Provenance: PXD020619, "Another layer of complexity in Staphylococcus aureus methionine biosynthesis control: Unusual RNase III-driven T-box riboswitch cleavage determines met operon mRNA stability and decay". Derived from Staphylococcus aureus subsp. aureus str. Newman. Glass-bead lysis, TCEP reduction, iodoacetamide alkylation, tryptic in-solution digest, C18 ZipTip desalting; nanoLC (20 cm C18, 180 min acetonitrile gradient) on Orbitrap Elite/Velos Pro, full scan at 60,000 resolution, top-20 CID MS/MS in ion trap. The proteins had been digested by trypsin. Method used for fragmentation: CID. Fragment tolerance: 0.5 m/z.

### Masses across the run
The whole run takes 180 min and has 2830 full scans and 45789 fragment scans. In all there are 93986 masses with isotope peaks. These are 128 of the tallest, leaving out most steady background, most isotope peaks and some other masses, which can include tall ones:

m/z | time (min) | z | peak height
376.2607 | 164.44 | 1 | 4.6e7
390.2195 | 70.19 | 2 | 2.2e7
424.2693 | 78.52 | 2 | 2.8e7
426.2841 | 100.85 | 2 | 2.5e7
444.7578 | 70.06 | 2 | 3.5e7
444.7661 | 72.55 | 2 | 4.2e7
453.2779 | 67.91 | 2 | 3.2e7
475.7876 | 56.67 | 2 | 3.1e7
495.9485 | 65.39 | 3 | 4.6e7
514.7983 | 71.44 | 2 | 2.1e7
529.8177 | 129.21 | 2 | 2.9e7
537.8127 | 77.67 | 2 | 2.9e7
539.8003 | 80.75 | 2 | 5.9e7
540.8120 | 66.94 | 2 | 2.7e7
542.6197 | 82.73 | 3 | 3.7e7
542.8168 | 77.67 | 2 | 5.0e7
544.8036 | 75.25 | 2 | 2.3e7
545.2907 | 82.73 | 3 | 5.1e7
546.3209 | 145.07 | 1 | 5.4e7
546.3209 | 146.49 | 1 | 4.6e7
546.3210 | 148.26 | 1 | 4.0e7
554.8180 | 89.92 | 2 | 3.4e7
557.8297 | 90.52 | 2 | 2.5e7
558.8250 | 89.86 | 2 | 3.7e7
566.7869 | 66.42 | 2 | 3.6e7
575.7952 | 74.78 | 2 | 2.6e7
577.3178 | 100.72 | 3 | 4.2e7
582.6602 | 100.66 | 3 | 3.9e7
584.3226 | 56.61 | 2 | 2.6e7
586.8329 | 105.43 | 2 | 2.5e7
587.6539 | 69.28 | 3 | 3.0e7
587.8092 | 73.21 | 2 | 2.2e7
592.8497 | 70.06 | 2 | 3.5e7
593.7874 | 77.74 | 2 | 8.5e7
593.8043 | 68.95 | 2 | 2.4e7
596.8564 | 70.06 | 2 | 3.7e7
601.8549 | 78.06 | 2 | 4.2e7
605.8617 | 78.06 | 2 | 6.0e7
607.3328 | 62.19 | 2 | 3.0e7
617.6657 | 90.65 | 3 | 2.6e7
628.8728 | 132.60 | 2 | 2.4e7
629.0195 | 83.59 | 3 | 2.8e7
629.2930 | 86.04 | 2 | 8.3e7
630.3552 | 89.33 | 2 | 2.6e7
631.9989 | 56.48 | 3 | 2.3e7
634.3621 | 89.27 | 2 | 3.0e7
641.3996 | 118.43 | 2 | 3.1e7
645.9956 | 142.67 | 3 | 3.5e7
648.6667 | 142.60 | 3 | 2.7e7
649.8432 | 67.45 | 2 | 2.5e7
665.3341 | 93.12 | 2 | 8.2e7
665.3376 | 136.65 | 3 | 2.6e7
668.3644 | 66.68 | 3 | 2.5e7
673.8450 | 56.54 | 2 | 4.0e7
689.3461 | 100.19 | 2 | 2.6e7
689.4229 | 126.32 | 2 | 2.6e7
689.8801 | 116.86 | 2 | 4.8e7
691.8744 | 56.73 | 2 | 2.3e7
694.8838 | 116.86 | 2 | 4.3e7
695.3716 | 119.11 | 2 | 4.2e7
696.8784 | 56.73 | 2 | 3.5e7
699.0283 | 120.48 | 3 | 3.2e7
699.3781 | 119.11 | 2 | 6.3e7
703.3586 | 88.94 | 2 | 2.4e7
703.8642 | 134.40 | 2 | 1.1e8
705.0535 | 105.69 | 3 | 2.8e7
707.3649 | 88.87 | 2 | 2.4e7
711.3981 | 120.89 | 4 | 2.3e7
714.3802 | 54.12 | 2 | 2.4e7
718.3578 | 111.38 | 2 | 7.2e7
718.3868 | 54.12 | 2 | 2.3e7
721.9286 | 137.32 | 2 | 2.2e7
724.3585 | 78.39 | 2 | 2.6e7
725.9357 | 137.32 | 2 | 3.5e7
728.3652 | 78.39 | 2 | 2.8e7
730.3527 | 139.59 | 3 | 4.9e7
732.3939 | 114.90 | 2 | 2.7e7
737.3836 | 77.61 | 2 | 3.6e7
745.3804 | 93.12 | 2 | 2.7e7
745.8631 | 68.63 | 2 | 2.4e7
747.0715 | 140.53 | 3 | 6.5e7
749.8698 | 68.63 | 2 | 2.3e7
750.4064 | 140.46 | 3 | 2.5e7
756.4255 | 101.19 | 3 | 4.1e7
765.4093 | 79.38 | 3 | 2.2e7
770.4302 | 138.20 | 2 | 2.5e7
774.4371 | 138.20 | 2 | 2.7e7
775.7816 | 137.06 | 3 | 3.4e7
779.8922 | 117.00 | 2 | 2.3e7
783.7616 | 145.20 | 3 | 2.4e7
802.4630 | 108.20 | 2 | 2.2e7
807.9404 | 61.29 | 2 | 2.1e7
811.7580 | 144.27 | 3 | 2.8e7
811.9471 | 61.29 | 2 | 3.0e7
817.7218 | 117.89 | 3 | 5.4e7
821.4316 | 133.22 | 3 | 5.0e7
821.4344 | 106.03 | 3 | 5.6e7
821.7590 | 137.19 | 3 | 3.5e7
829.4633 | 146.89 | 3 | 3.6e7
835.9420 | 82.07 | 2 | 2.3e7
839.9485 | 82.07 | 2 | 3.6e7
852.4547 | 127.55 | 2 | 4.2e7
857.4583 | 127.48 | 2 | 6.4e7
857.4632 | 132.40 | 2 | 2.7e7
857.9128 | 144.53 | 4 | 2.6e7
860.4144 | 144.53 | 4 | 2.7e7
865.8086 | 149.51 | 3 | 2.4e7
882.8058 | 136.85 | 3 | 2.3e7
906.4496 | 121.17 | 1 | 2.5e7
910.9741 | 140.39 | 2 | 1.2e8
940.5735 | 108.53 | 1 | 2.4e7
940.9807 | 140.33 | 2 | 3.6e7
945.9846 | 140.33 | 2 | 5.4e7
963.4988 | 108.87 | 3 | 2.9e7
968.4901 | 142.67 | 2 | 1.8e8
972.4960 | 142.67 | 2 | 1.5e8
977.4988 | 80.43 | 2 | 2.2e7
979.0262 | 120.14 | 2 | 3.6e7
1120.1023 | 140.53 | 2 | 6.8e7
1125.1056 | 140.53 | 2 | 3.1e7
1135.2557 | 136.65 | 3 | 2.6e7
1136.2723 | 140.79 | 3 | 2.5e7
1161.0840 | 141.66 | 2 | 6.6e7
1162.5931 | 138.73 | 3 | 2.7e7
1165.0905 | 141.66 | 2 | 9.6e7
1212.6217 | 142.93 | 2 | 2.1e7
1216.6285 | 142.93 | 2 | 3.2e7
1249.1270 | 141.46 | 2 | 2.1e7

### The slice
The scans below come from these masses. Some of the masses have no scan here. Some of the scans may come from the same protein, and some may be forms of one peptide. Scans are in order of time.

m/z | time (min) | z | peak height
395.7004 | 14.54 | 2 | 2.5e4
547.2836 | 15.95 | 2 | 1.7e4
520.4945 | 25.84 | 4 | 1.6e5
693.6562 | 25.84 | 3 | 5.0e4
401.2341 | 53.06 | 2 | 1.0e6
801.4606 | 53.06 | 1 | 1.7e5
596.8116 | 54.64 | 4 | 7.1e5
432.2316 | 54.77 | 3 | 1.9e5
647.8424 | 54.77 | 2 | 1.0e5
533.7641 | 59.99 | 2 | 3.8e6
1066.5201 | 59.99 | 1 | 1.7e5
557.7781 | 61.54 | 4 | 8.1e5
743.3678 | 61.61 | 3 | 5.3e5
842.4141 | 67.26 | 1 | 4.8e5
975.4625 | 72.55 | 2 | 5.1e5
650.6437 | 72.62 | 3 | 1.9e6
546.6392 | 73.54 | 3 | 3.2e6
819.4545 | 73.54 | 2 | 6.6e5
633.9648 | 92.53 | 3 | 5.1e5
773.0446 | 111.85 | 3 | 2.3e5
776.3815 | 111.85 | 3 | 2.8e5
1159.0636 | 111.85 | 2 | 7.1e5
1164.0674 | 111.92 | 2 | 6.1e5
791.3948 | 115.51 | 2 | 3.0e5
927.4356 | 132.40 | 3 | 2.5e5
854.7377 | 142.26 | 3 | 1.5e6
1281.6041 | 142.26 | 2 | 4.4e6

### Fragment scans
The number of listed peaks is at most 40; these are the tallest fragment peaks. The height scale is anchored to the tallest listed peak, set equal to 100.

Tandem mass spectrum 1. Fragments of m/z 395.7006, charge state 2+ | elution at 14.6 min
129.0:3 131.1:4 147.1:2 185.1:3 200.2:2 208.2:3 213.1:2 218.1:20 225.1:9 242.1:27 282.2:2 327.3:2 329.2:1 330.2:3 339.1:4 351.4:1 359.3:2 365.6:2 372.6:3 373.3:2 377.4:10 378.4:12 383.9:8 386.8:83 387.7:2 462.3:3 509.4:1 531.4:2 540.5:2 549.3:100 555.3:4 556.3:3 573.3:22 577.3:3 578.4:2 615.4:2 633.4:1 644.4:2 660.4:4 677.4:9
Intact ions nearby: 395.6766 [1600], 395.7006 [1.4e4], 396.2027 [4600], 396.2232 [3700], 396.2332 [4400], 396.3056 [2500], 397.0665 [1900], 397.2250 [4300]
ID: LQSEDAK
Estimated confidence: 95%
Also possible: none
Fragment annotation: {"218.1": "y2", "225.1": "b2-NH3", "242.1": "b2", "330.2": "y6-H2O++", "339.1": "y6++", "386.8": "precursor-H2O++", "462.3": "y4", "549.3": "y5", "555.3": "b5-H2O", "573.3": "b5", "660.4": "y6-NH3", "677.4": "y6"}

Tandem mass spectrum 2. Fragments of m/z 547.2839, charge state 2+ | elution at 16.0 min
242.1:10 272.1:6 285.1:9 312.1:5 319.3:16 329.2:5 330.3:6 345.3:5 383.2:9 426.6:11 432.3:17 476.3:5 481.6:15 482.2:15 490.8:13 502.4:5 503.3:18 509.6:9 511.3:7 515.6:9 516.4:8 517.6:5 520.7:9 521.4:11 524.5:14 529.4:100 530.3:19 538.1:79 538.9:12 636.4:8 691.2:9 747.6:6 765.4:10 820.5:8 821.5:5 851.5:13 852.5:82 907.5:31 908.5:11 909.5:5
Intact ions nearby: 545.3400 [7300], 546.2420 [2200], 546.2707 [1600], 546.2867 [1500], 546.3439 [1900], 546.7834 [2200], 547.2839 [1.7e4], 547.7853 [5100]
Against scan 1, the neutral mass is about 303.17 Da heavier. The peaks in common include scan 1's b2. Moved by the same mass, divided by the ion's charge: scan 1's y2 to 521.4 (y4 here), y4 to 765.4 (y6 here), y5 to 852.5 (y7 here), y6++ to 490.8 (y8++ here).
ID: LQSEDAK[Label:13C(6)15N(2)]ER[Label:13C(6)15N(4)]
Estimated confidence: 99%
Also possible: none
Fragment annotation: {"242.1": "b2", "312.1": "b3-NH3", "329.2": "b3", "383.2": "y6++", "432.3": "y3-H2O", "490.8": "y8++", "503.3": "y4-H2O", "521.4": "y4", "538.1": "precursor-H2O++", "636.4": "y5", "747.6": "y6-H2O", "765.4": "y6", "852.5": "y7"}

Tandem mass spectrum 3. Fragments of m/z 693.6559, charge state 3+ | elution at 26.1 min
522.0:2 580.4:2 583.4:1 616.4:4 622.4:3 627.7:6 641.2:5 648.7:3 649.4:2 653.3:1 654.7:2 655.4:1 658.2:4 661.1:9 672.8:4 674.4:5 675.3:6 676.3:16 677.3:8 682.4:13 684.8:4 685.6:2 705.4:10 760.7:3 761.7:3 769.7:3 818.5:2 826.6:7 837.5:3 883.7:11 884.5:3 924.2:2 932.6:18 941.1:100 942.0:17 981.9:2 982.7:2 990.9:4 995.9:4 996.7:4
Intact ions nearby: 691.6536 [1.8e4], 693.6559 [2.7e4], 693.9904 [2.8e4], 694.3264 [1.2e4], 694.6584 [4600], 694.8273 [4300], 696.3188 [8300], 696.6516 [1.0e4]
ID: VVDNNQGGGTHYYPNNHGK[Label:13C(6)15N(2)]
Estimated confidence: 99%
Also possible: none
Fragment annotation: {"661.1": "y18+++", "674.4": "y6", "705.4": "y13++", "826.6": "y15++", "837.5": "y7", "883.7": "y16++", "941.1": "y17++"}

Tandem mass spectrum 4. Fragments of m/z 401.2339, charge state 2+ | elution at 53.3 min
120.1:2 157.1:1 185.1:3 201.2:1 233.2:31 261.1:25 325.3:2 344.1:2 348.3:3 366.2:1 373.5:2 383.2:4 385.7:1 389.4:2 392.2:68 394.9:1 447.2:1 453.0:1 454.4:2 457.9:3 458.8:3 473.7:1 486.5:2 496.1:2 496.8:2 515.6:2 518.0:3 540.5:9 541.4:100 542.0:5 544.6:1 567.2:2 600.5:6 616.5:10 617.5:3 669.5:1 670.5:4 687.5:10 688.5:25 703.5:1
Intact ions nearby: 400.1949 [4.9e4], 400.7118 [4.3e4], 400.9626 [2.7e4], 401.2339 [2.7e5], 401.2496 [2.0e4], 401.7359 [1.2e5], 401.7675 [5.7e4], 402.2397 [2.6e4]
ID: IFSEIGK[Label:13C(6)15N(2)]
Estimated confidence: 95%
Also possible: none
Fragment annotation: {"120.1": "imm. F", "233.2": "a2", "261.1": "b2", "325.3": "y3", "348.3": "b3", "392.2": "precursor-H2O++", "454.4": "y4", "541.4": "y5", "670.5": "y6-H2O", "688.5": "y6"}

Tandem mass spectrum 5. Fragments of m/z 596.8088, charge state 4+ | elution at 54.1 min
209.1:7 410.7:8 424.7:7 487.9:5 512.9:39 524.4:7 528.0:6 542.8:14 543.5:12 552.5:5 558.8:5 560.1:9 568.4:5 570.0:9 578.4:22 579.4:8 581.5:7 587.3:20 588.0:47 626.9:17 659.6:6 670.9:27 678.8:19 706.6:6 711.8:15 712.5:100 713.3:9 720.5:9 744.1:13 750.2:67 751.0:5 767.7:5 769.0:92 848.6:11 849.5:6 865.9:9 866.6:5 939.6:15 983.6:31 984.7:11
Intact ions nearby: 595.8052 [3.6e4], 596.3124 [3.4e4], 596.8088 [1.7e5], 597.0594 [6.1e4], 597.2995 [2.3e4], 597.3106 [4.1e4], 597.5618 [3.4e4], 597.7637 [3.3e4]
ID: K[Label:13C(6)15N(2)]LTGVFGHPVSDR[Label:13C(6)15N(4)]ENSMTAGPR[Label:13C(6)15N(4)]
Estimated confidence: 99%
Also possible: none
Fragment annotation: {"570.0": "y10++", "670.9": "y12++", "711.8": "b7", "720.5": "y13++", "769.0": "y14++", "848.6": "b8", "849.5": "b8 13C", "939.6": "y17++"}

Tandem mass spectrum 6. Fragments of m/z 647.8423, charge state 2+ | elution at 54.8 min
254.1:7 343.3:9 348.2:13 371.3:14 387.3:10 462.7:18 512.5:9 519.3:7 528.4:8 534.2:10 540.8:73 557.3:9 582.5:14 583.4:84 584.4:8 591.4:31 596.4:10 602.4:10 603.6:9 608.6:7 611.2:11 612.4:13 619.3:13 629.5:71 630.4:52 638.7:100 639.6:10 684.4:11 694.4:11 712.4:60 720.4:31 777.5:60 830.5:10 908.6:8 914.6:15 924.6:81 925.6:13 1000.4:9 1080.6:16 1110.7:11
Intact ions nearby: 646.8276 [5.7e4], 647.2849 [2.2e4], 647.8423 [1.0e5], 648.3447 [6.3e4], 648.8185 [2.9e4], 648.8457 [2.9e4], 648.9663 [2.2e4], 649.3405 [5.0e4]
ID: LTGVFGHPVSDR[Label:13C(6)15N(4)]
Estimated confidence: 99%
Also possible: none
Fragment annotation: {"254.1": "b3-H2O", "343.3": "a4", "371.3": "b4", "387.3": "y3", "512.5": "y9++", "540.8": "y10++", "557.3": "b6-H2O", "582.5": "y11-H2O++", "583.4": "y5", "584.4": "y5 13C", "591.4": "y11++", "638.7": "precursor-H2O++", "684.4": "a7", "694.4": "b7-H2O", "712.4": "b7", "720.4": "y6", "777.5": "y7", "908.6": "b9", "924.6": "y8", "925.6": "y8 13C", "1080.6": "y10", "1110.7": "b11"}

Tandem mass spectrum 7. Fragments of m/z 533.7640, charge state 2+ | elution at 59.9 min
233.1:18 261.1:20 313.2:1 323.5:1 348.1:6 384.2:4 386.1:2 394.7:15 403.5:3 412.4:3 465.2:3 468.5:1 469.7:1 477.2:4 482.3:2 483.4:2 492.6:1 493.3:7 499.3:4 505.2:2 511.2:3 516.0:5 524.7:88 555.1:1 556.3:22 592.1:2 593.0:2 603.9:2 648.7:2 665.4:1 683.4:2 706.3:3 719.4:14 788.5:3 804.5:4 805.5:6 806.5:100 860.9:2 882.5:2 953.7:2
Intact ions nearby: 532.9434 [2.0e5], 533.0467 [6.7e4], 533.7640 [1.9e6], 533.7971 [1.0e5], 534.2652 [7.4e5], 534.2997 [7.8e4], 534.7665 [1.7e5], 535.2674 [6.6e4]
ID: LFSYGDAQR[Label:13C(6)15N(4)]
Estimated confidence: 99%
Also possible: none
Fragment annotation: {"233.1": "a2", "261.1": "b2", "348.1": "b3", "384.2": "y3", "394.7": "y7-H2O++", "477.2": "y8++", "493.3": "b4-H2O", "499.3": "y4", "511.2": "b4", "524.7": "precursor-H2O++", "556.3": "y5", "719.4": "y6", "788.5": "y7-H2O", "806.5": "y7"}

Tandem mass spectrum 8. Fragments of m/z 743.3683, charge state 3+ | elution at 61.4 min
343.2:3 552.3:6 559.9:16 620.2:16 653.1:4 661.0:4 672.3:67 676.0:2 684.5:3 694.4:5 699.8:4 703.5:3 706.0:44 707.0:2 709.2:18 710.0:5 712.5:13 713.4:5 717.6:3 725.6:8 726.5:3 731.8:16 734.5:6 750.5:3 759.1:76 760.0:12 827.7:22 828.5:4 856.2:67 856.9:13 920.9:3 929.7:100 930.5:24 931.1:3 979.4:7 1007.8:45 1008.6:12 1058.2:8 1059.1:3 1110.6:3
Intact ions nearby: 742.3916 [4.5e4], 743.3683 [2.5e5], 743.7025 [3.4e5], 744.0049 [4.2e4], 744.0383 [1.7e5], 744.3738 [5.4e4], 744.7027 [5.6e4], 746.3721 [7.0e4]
Against scan 6, this peptide measures about 933.41 Da heavier. Shared peaks include scan 6's b7 and b11. Moved by the same mass, divided by the ion's charge: scan 6's y10++ to 1007.8 (y19++ here), y11++ to 1058.2 (y20++ here).
ID: LTGVFGHPVSDRENSMTAGPR
Estimated confidence: 99%
Also possible: none
Fragment annotation: {"343.2": "a4", "559.9": "y10++", "620.2": "y17+++", "661.0": "y12++", "672.3": "y19+++", "694.4": "b7-H2O", "706.0": "y20+++", "712.5": "b7", "713.4": "b7 13C", "759.1": "y14++", "827.7": "y15++", "856.2": "y16++", "929.7": "y17++", "1007.8": "y19++", "1058.2": "y20++", "1110.6": "b11"}

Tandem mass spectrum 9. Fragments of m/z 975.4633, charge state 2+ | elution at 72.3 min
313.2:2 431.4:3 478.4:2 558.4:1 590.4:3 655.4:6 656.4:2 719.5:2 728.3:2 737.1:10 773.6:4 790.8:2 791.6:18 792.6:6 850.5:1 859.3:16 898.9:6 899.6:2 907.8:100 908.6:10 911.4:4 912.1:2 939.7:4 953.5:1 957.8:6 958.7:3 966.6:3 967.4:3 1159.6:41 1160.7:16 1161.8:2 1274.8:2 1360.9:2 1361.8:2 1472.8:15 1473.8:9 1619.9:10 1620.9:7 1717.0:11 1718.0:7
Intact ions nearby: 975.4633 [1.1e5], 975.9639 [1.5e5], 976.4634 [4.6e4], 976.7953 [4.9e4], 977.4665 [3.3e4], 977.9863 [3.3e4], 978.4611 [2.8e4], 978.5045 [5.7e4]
ID: K[Label:13C(6)15N(2)]PPFPTDGYGYEYNQR[Label:13C(6)15N(4)]
Estimated confidence: 99%
Also possible: none
Fragment annotation: {"478.4": "b4", "558.4": "b5-NH3", "590.4": "y4", "719.5": "y5", "737.1": "y12++", "773.6": "b7-H2O", "791.6": "b7", "792.6": "b7 13C", "859.3": "y14++", "907.8": "y15++", "939.7": "y7", "966.6": "precursor-H2O++", "1159.6": "y9", "1160.7": "y9 13C", "1274.8": "y10", "1360.9": "b12", "1472.8": "y12", "1473.8": "y12 13C", "1619.9": "y13", "1717.0": "y14", "1718.0": "y14 13C"}

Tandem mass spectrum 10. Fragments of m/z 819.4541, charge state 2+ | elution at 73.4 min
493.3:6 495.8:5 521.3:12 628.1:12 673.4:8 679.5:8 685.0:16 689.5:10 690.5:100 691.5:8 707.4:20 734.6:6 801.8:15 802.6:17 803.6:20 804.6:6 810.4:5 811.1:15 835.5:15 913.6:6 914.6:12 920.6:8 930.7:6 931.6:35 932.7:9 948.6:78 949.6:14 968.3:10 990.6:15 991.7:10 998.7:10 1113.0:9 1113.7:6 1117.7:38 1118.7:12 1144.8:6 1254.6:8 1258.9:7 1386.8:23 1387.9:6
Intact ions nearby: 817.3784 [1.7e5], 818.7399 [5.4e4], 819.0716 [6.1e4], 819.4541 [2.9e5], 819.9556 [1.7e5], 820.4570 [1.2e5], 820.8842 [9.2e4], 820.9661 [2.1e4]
ID: LGVNHWQIPVNQPK[Label:13C(6)15N(2)]
Estimated confidence: 99%
Also possible: none
Fragment annotation: {"493.3": "a5", "521.3": "b5", "628.1": "y10++", "673.4": "y6-NH3", "679.5": "a6", "685.0": "y11++ or b12-H2O++", "689.5": "b6-H2O", "690.5": "y6", "691.5": "y6 13C", "707.4": "b6", "734.6": "y12++", "803.6": "y7", "804.6": "y7 13C", "810.4": "precursor-H2O++", "835.5": "b7", "913.6": "y8-H2O", "914.6": "y8-NH3", "930.7": "b8-H2O", "931.6": "y8", "932.7": "y8 13C", "948.6": "b8", "949.6": "b8 13C", "1117.7": "y9", "1118.7": "y9 13C", "1144.8": "b10", "1254.6": "y10", "1258.9": "b11", "1386.8": "b12", "1387.9": "b12 13C"}

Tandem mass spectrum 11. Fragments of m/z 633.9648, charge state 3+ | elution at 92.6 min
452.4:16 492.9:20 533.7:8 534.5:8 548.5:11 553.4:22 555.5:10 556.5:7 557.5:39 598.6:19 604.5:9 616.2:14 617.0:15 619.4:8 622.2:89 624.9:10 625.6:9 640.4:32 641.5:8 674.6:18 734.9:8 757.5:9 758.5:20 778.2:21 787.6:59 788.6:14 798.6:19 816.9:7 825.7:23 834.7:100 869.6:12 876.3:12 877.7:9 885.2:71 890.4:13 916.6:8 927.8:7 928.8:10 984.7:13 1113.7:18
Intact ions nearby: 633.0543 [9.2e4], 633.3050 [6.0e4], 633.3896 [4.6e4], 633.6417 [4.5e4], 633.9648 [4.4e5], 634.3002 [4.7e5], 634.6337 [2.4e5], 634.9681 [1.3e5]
ID: MTLSHVEADEFSTFASK
Estimated confidence: 99%
Also possible: none
Fragment annotation: {"452.4": "y4", "492.9": "b9++", "548.5": "b10-H2O++", "553.4": "y5", "557.5": "b10++", "622.2": "b11-H2O++", "640.4": "y6", "674.6": "b12++", "778.2": "y14++", "787.6": "y7", "788.6": "y7 13C", "798.6": "b7 or b14++", "834.7": "y15++", "869.6": "b8", "877.7": "b16++", "885.2": "y16++", "916.6": "y8", "984.7": "b9", "1113.7": "b10"}

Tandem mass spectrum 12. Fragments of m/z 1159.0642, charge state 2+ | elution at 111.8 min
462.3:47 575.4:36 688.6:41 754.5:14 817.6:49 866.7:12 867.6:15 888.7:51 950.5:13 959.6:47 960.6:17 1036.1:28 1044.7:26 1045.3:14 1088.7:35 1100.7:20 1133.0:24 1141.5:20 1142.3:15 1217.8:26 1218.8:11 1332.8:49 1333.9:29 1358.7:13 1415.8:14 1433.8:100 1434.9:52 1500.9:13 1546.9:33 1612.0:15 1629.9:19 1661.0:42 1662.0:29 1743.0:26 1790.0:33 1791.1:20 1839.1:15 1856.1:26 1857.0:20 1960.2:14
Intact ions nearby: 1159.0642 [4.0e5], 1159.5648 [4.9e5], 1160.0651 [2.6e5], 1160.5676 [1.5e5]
ID: TQQGIENLTDEEAAEIIATDR
Estimated confidence: 99%
Also possible: none
Fragment annotation: {"462.3": "y4", "575.4": "y5", "688.6": "y6", "754.5": "b7-NH3", "817.6": "y7", "866.7": "b8-H2O", "867.6": "b8-NH3", "888.7": "y8", "959.6": "y9", "960.6": "y9 13C", "1044.7": "y19++", "1088.7": "y10", "1100.7": "b10", "1217.8": "y11", "1218.8": "y11 13C", "1332.8": "y12", "1333.9": "y12 13C", "1358.7": "b12", "1415.8": "y13-H2O", "1433.8": "y13", "1434.9": "y13 13C", "1500.9": "b14", "1546.9": "y14", "1612.0": "b15-H2O", "1629.9": "b15", "1661.0": "y15", "1662.0": "y15 13C", "1743.0": "b16", "1790.0": "y16", "1791.1": "y16 13C", "1839.1": "b17-NH3", "1856.1": "b17", "1857.0": "b17 13C", "1960.2": "y18"}

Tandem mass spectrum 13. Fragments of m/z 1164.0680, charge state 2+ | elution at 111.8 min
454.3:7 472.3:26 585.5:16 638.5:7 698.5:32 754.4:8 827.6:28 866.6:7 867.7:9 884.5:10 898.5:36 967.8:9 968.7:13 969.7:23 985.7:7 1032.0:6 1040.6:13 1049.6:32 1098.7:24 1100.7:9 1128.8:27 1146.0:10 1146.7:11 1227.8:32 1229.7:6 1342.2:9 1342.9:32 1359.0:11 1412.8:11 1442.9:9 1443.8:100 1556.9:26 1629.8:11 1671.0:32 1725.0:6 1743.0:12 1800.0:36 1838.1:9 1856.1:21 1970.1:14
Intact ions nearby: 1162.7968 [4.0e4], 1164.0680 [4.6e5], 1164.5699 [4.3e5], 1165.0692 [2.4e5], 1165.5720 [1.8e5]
Relative to scan 12, this peptide measures about 10.01 Da heavier. Shared peaks include scan 12's b10, b15, b16 and b17. Moved by the same mass: scan 12's y4 to 472.3, y5 to 585.5, y6 to 698.5, y7 to 827.6, y8 to 898.5.
ID: TQQGIENLTDEEAAEIIATDR[Label:13C(6)15N(4)]
Estimated confidence: 99%
Also possible: none
Fragment annotation: {"454.3": "y4-H2O", "472.3": "y4", "585.5": "y5", "698.5": "y6", "754.4": "b7-NH3", "827.6": "y7", "866.6": "b8-H2O", "867.7": "b8-NH3", "884.5": "b8", "898.5": "y8", "968.7": "b9-NH3", "969.7": "y9", "1040.6": "y19-H2O++", "1049.6": "y19++", "1098.7": "y10", "1100.7": "b10", "1227.8": "y11", "1229.7": "b11", "1342.9": "y12", "1412.8": "b13-NH3", "1443.8": "y13", "1556.9": "y14", "1629.8": "b15", "1671.0": "y15", "1725.0": "b16-H2O", "1743.0": "b16", "1800.0": "y16", "1838.1": "b17-H2O", "1856.1": "b17", "1970.1": "y18"}

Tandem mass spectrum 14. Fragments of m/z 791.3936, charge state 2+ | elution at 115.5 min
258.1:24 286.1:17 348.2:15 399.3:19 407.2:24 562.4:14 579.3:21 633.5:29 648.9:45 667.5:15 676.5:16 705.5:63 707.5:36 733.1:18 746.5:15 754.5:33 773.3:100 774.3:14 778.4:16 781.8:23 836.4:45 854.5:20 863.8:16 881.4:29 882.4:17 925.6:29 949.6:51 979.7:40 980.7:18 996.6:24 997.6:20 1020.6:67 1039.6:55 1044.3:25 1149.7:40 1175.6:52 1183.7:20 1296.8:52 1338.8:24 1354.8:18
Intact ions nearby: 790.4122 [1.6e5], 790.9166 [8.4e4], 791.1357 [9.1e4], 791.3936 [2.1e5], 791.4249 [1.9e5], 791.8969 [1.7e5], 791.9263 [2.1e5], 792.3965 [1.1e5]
ID: [Carbamidomethyl]-DLFEAIEKGDYPK
Estimated confidence: 90%
Also possible: none
Fragment annotation: {"258.1": "a2", "286.1": "b2", "407.2": "y3", "562.4": "b4", "579.3": "y5", "633.5": "b5", "648.9": "y11++", "705.5": "y12++", "707.5": "y6", "746.5": "b6", "836.4": "y7", "949.6": "y8", "1020.6": "y9", "1149.7": "y10", "1175.6": "b10", "1296.8": "y11", "1338.8": "b11"}

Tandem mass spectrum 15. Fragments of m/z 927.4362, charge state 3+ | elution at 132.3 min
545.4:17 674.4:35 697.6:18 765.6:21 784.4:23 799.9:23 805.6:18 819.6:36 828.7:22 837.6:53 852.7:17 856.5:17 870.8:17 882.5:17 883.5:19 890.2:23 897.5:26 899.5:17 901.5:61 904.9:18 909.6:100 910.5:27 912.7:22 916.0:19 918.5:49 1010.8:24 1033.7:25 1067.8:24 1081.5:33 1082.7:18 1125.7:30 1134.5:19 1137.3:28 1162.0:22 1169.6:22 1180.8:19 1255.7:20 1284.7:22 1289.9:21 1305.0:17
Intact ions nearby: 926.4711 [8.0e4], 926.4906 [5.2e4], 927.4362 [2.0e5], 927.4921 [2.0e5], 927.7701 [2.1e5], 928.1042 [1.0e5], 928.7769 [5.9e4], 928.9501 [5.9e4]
ID: ALGIDINSIDLETENDETYENFEK[Label:13C(6)15N(2)]
Estimated confidence: 90%
Also possible: none
Fragment annotation: {"545.4": "y4", "674.4": "y5", "697.6": "b7", "784.4": "b8", "799.9": "b15++", "828.7": "y13++", "837.6": "y6", "897.5": "b9", "1033.7": "y17-H2O++", "1125.7": "b11"}

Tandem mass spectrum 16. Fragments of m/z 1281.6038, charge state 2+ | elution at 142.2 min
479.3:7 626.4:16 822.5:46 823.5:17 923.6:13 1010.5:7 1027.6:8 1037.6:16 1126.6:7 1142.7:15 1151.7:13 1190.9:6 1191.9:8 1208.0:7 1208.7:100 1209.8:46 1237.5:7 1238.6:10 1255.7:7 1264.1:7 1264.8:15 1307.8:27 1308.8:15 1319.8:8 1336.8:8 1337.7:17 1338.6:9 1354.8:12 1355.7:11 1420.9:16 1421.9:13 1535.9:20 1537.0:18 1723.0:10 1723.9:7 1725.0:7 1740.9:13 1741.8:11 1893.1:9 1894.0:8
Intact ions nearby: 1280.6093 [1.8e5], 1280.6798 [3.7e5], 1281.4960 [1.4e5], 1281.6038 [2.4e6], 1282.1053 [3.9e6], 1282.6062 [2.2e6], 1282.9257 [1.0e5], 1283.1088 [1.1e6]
ID: FYTEEGNWDLVGNNTPVFFFR[Label:13C(6)15N(4)]
Estimated confidence: 99%
Also possible: none
Fragment annotation: {"479.3": "y3", "626.4": "y4", "822.5": "y6", "923.6": "y7", "1010.5": "b8-NH3", "1027.6": "b8", "1037.6": "y8", "1126.6": "y19++", "1142.7": "b9", "1151.7": "y9", "1208.0": "y20++", "1208.7": "y10", "1209.8": "y10 13C", "1237.5": "b10-H2O", "1238.6": "b10-NH3", "1255.7": "b10", "1307.8": "y11", "1308.8": "y11 13C", "1336.8": "b11-H2O", "1337.7": "b11-NH3", "1338.6": "b11-NH3 13C", "1354.8": "b11", "1355.7": "b11 13C", "1420.9": "y12", "1421.9": "y12 13C", "1535.9": "y13", "1537.0": "y13 13C", "1740.9": "b15", "1741.8": "b15 13C", "1893.1": "y16", "1894.0": "y16 13C"}

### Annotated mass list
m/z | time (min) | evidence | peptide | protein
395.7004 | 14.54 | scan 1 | LQSEDAK | katA
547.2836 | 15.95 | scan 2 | LQSEDAK[Label:13C(6)15N(2)]ER[Label:13C(6)15N(4)] | katA
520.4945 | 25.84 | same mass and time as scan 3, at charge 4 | VVDNNQGGGTHYYPNNHGK[Label:13C(6)15N(2)] | katA (or a close relative)
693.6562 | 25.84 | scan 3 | VVDNNQGGGTHYYPNNHGK[Label:13C(6)15N(2)] | katA (or a close relative)
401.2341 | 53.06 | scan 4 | IFSEIGK[Label:13C(6)15N(2)] | katA (or a close relative)
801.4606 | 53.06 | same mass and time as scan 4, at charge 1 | IFSEIGK[Label:13C(6)15N(2)] | katA (or a close relative)
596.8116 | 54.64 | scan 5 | K[Label:13C(6)15N(2)]LTGVFGHPVSDR[Label:13C(6)15N(4)]ENSMTAGPR[Label:13C(6)15N(4)] | katA (or a close relative)
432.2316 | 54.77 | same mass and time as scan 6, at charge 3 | LTGVFGHPVSDR[Label:13C(6)15N(4)] | katA (or a close relative)
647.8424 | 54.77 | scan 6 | LTGVFGHPVSDR[Label:13C(6)15N(4)] | katA (or a close relative)
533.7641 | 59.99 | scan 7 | LFSYGDAQR[Label:13C(6)15N(4)] | katA (or a close relative)
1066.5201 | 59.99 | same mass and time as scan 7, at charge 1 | LFSYGDAQR[Label:13C(6)15N(4)] | katA (or a close relative)
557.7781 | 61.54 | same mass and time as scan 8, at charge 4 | LTGVFGHPVSDRENSMTAGPR | katA (or a close relative)
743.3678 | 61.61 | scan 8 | LTGVFGHPVSDRENSMTAGPR | katA (or a close relative)
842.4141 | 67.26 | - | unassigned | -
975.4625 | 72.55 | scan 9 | K[Label:13C(6)15N(2)]PPFPTDGYGYEYNQR[Label:13C(6)15N(4)] | katA (or a close relative)
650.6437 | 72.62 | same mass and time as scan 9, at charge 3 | K[Label:13C(6)15N(2)]PPFPTDGYGYEYNQR[Label:13C(6)15N(4)] | katA (or a close relative)
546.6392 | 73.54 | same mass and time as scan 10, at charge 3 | LGVNHWQIPVNQPK[Label:13C(6)15N(2)] | katA (or a close relative)
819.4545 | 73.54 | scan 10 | LGVNHWQIPVNQPK[Label:13C(6)15N(2)] | katA (or a close relative)
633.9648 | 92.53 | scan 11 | MTLSHVEADEFSTFASK | Uncharacterized protein (A0A0H3KB62)
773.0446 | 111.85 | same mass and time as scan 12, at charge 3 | TQQGIENLTDEEAAEIIATDR | katA
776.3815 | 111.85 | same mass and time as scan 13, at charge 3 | TQQGIENLTDEEAAEIIATDR[Label:13C(6)15N(4)] | katA
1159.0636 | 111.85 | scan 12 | TQQGIENLTDEEAAEIIATDR | katA
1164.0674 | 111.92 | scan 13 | TQQGIENLTDEEAAEIIATDR[Label:13C(6)15N(4)] | katA
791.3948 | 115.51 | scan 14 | [Carbamidomethyl]-DLFEAIEKGDYPK | katA (or a close relative)
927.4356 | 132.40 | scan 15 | ALGIDINSIDLETENDETYENFEK[Label:13C(6)15N(2)] | katA
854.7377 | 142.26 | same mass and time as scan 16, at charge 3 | FYTEEGNWDLVGNNTPVFFFR[Label:13C(6)15N(4)] | katA (or a close relative)
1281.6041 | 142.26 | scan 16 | FYTEEGNWDLVGNNTPVFFFR[Label:13C(6)15N(4)] | katA (or a close relative)

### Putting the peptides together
- Scans 1, 2, 3, 4, 5, 6, 7, 8, 9, 10, 12, 13, 14, 15 and 16: 14 peptides of Catalase (katA, Q99UE2). These scans cover residues 7-28, 80-86, 117-137, 219-239, 245-257, 336-344, 347-360, 378-396, 405-420, 436-444 and 482-505 of its 505 residues. 10 of the peptides could also come from a close relative.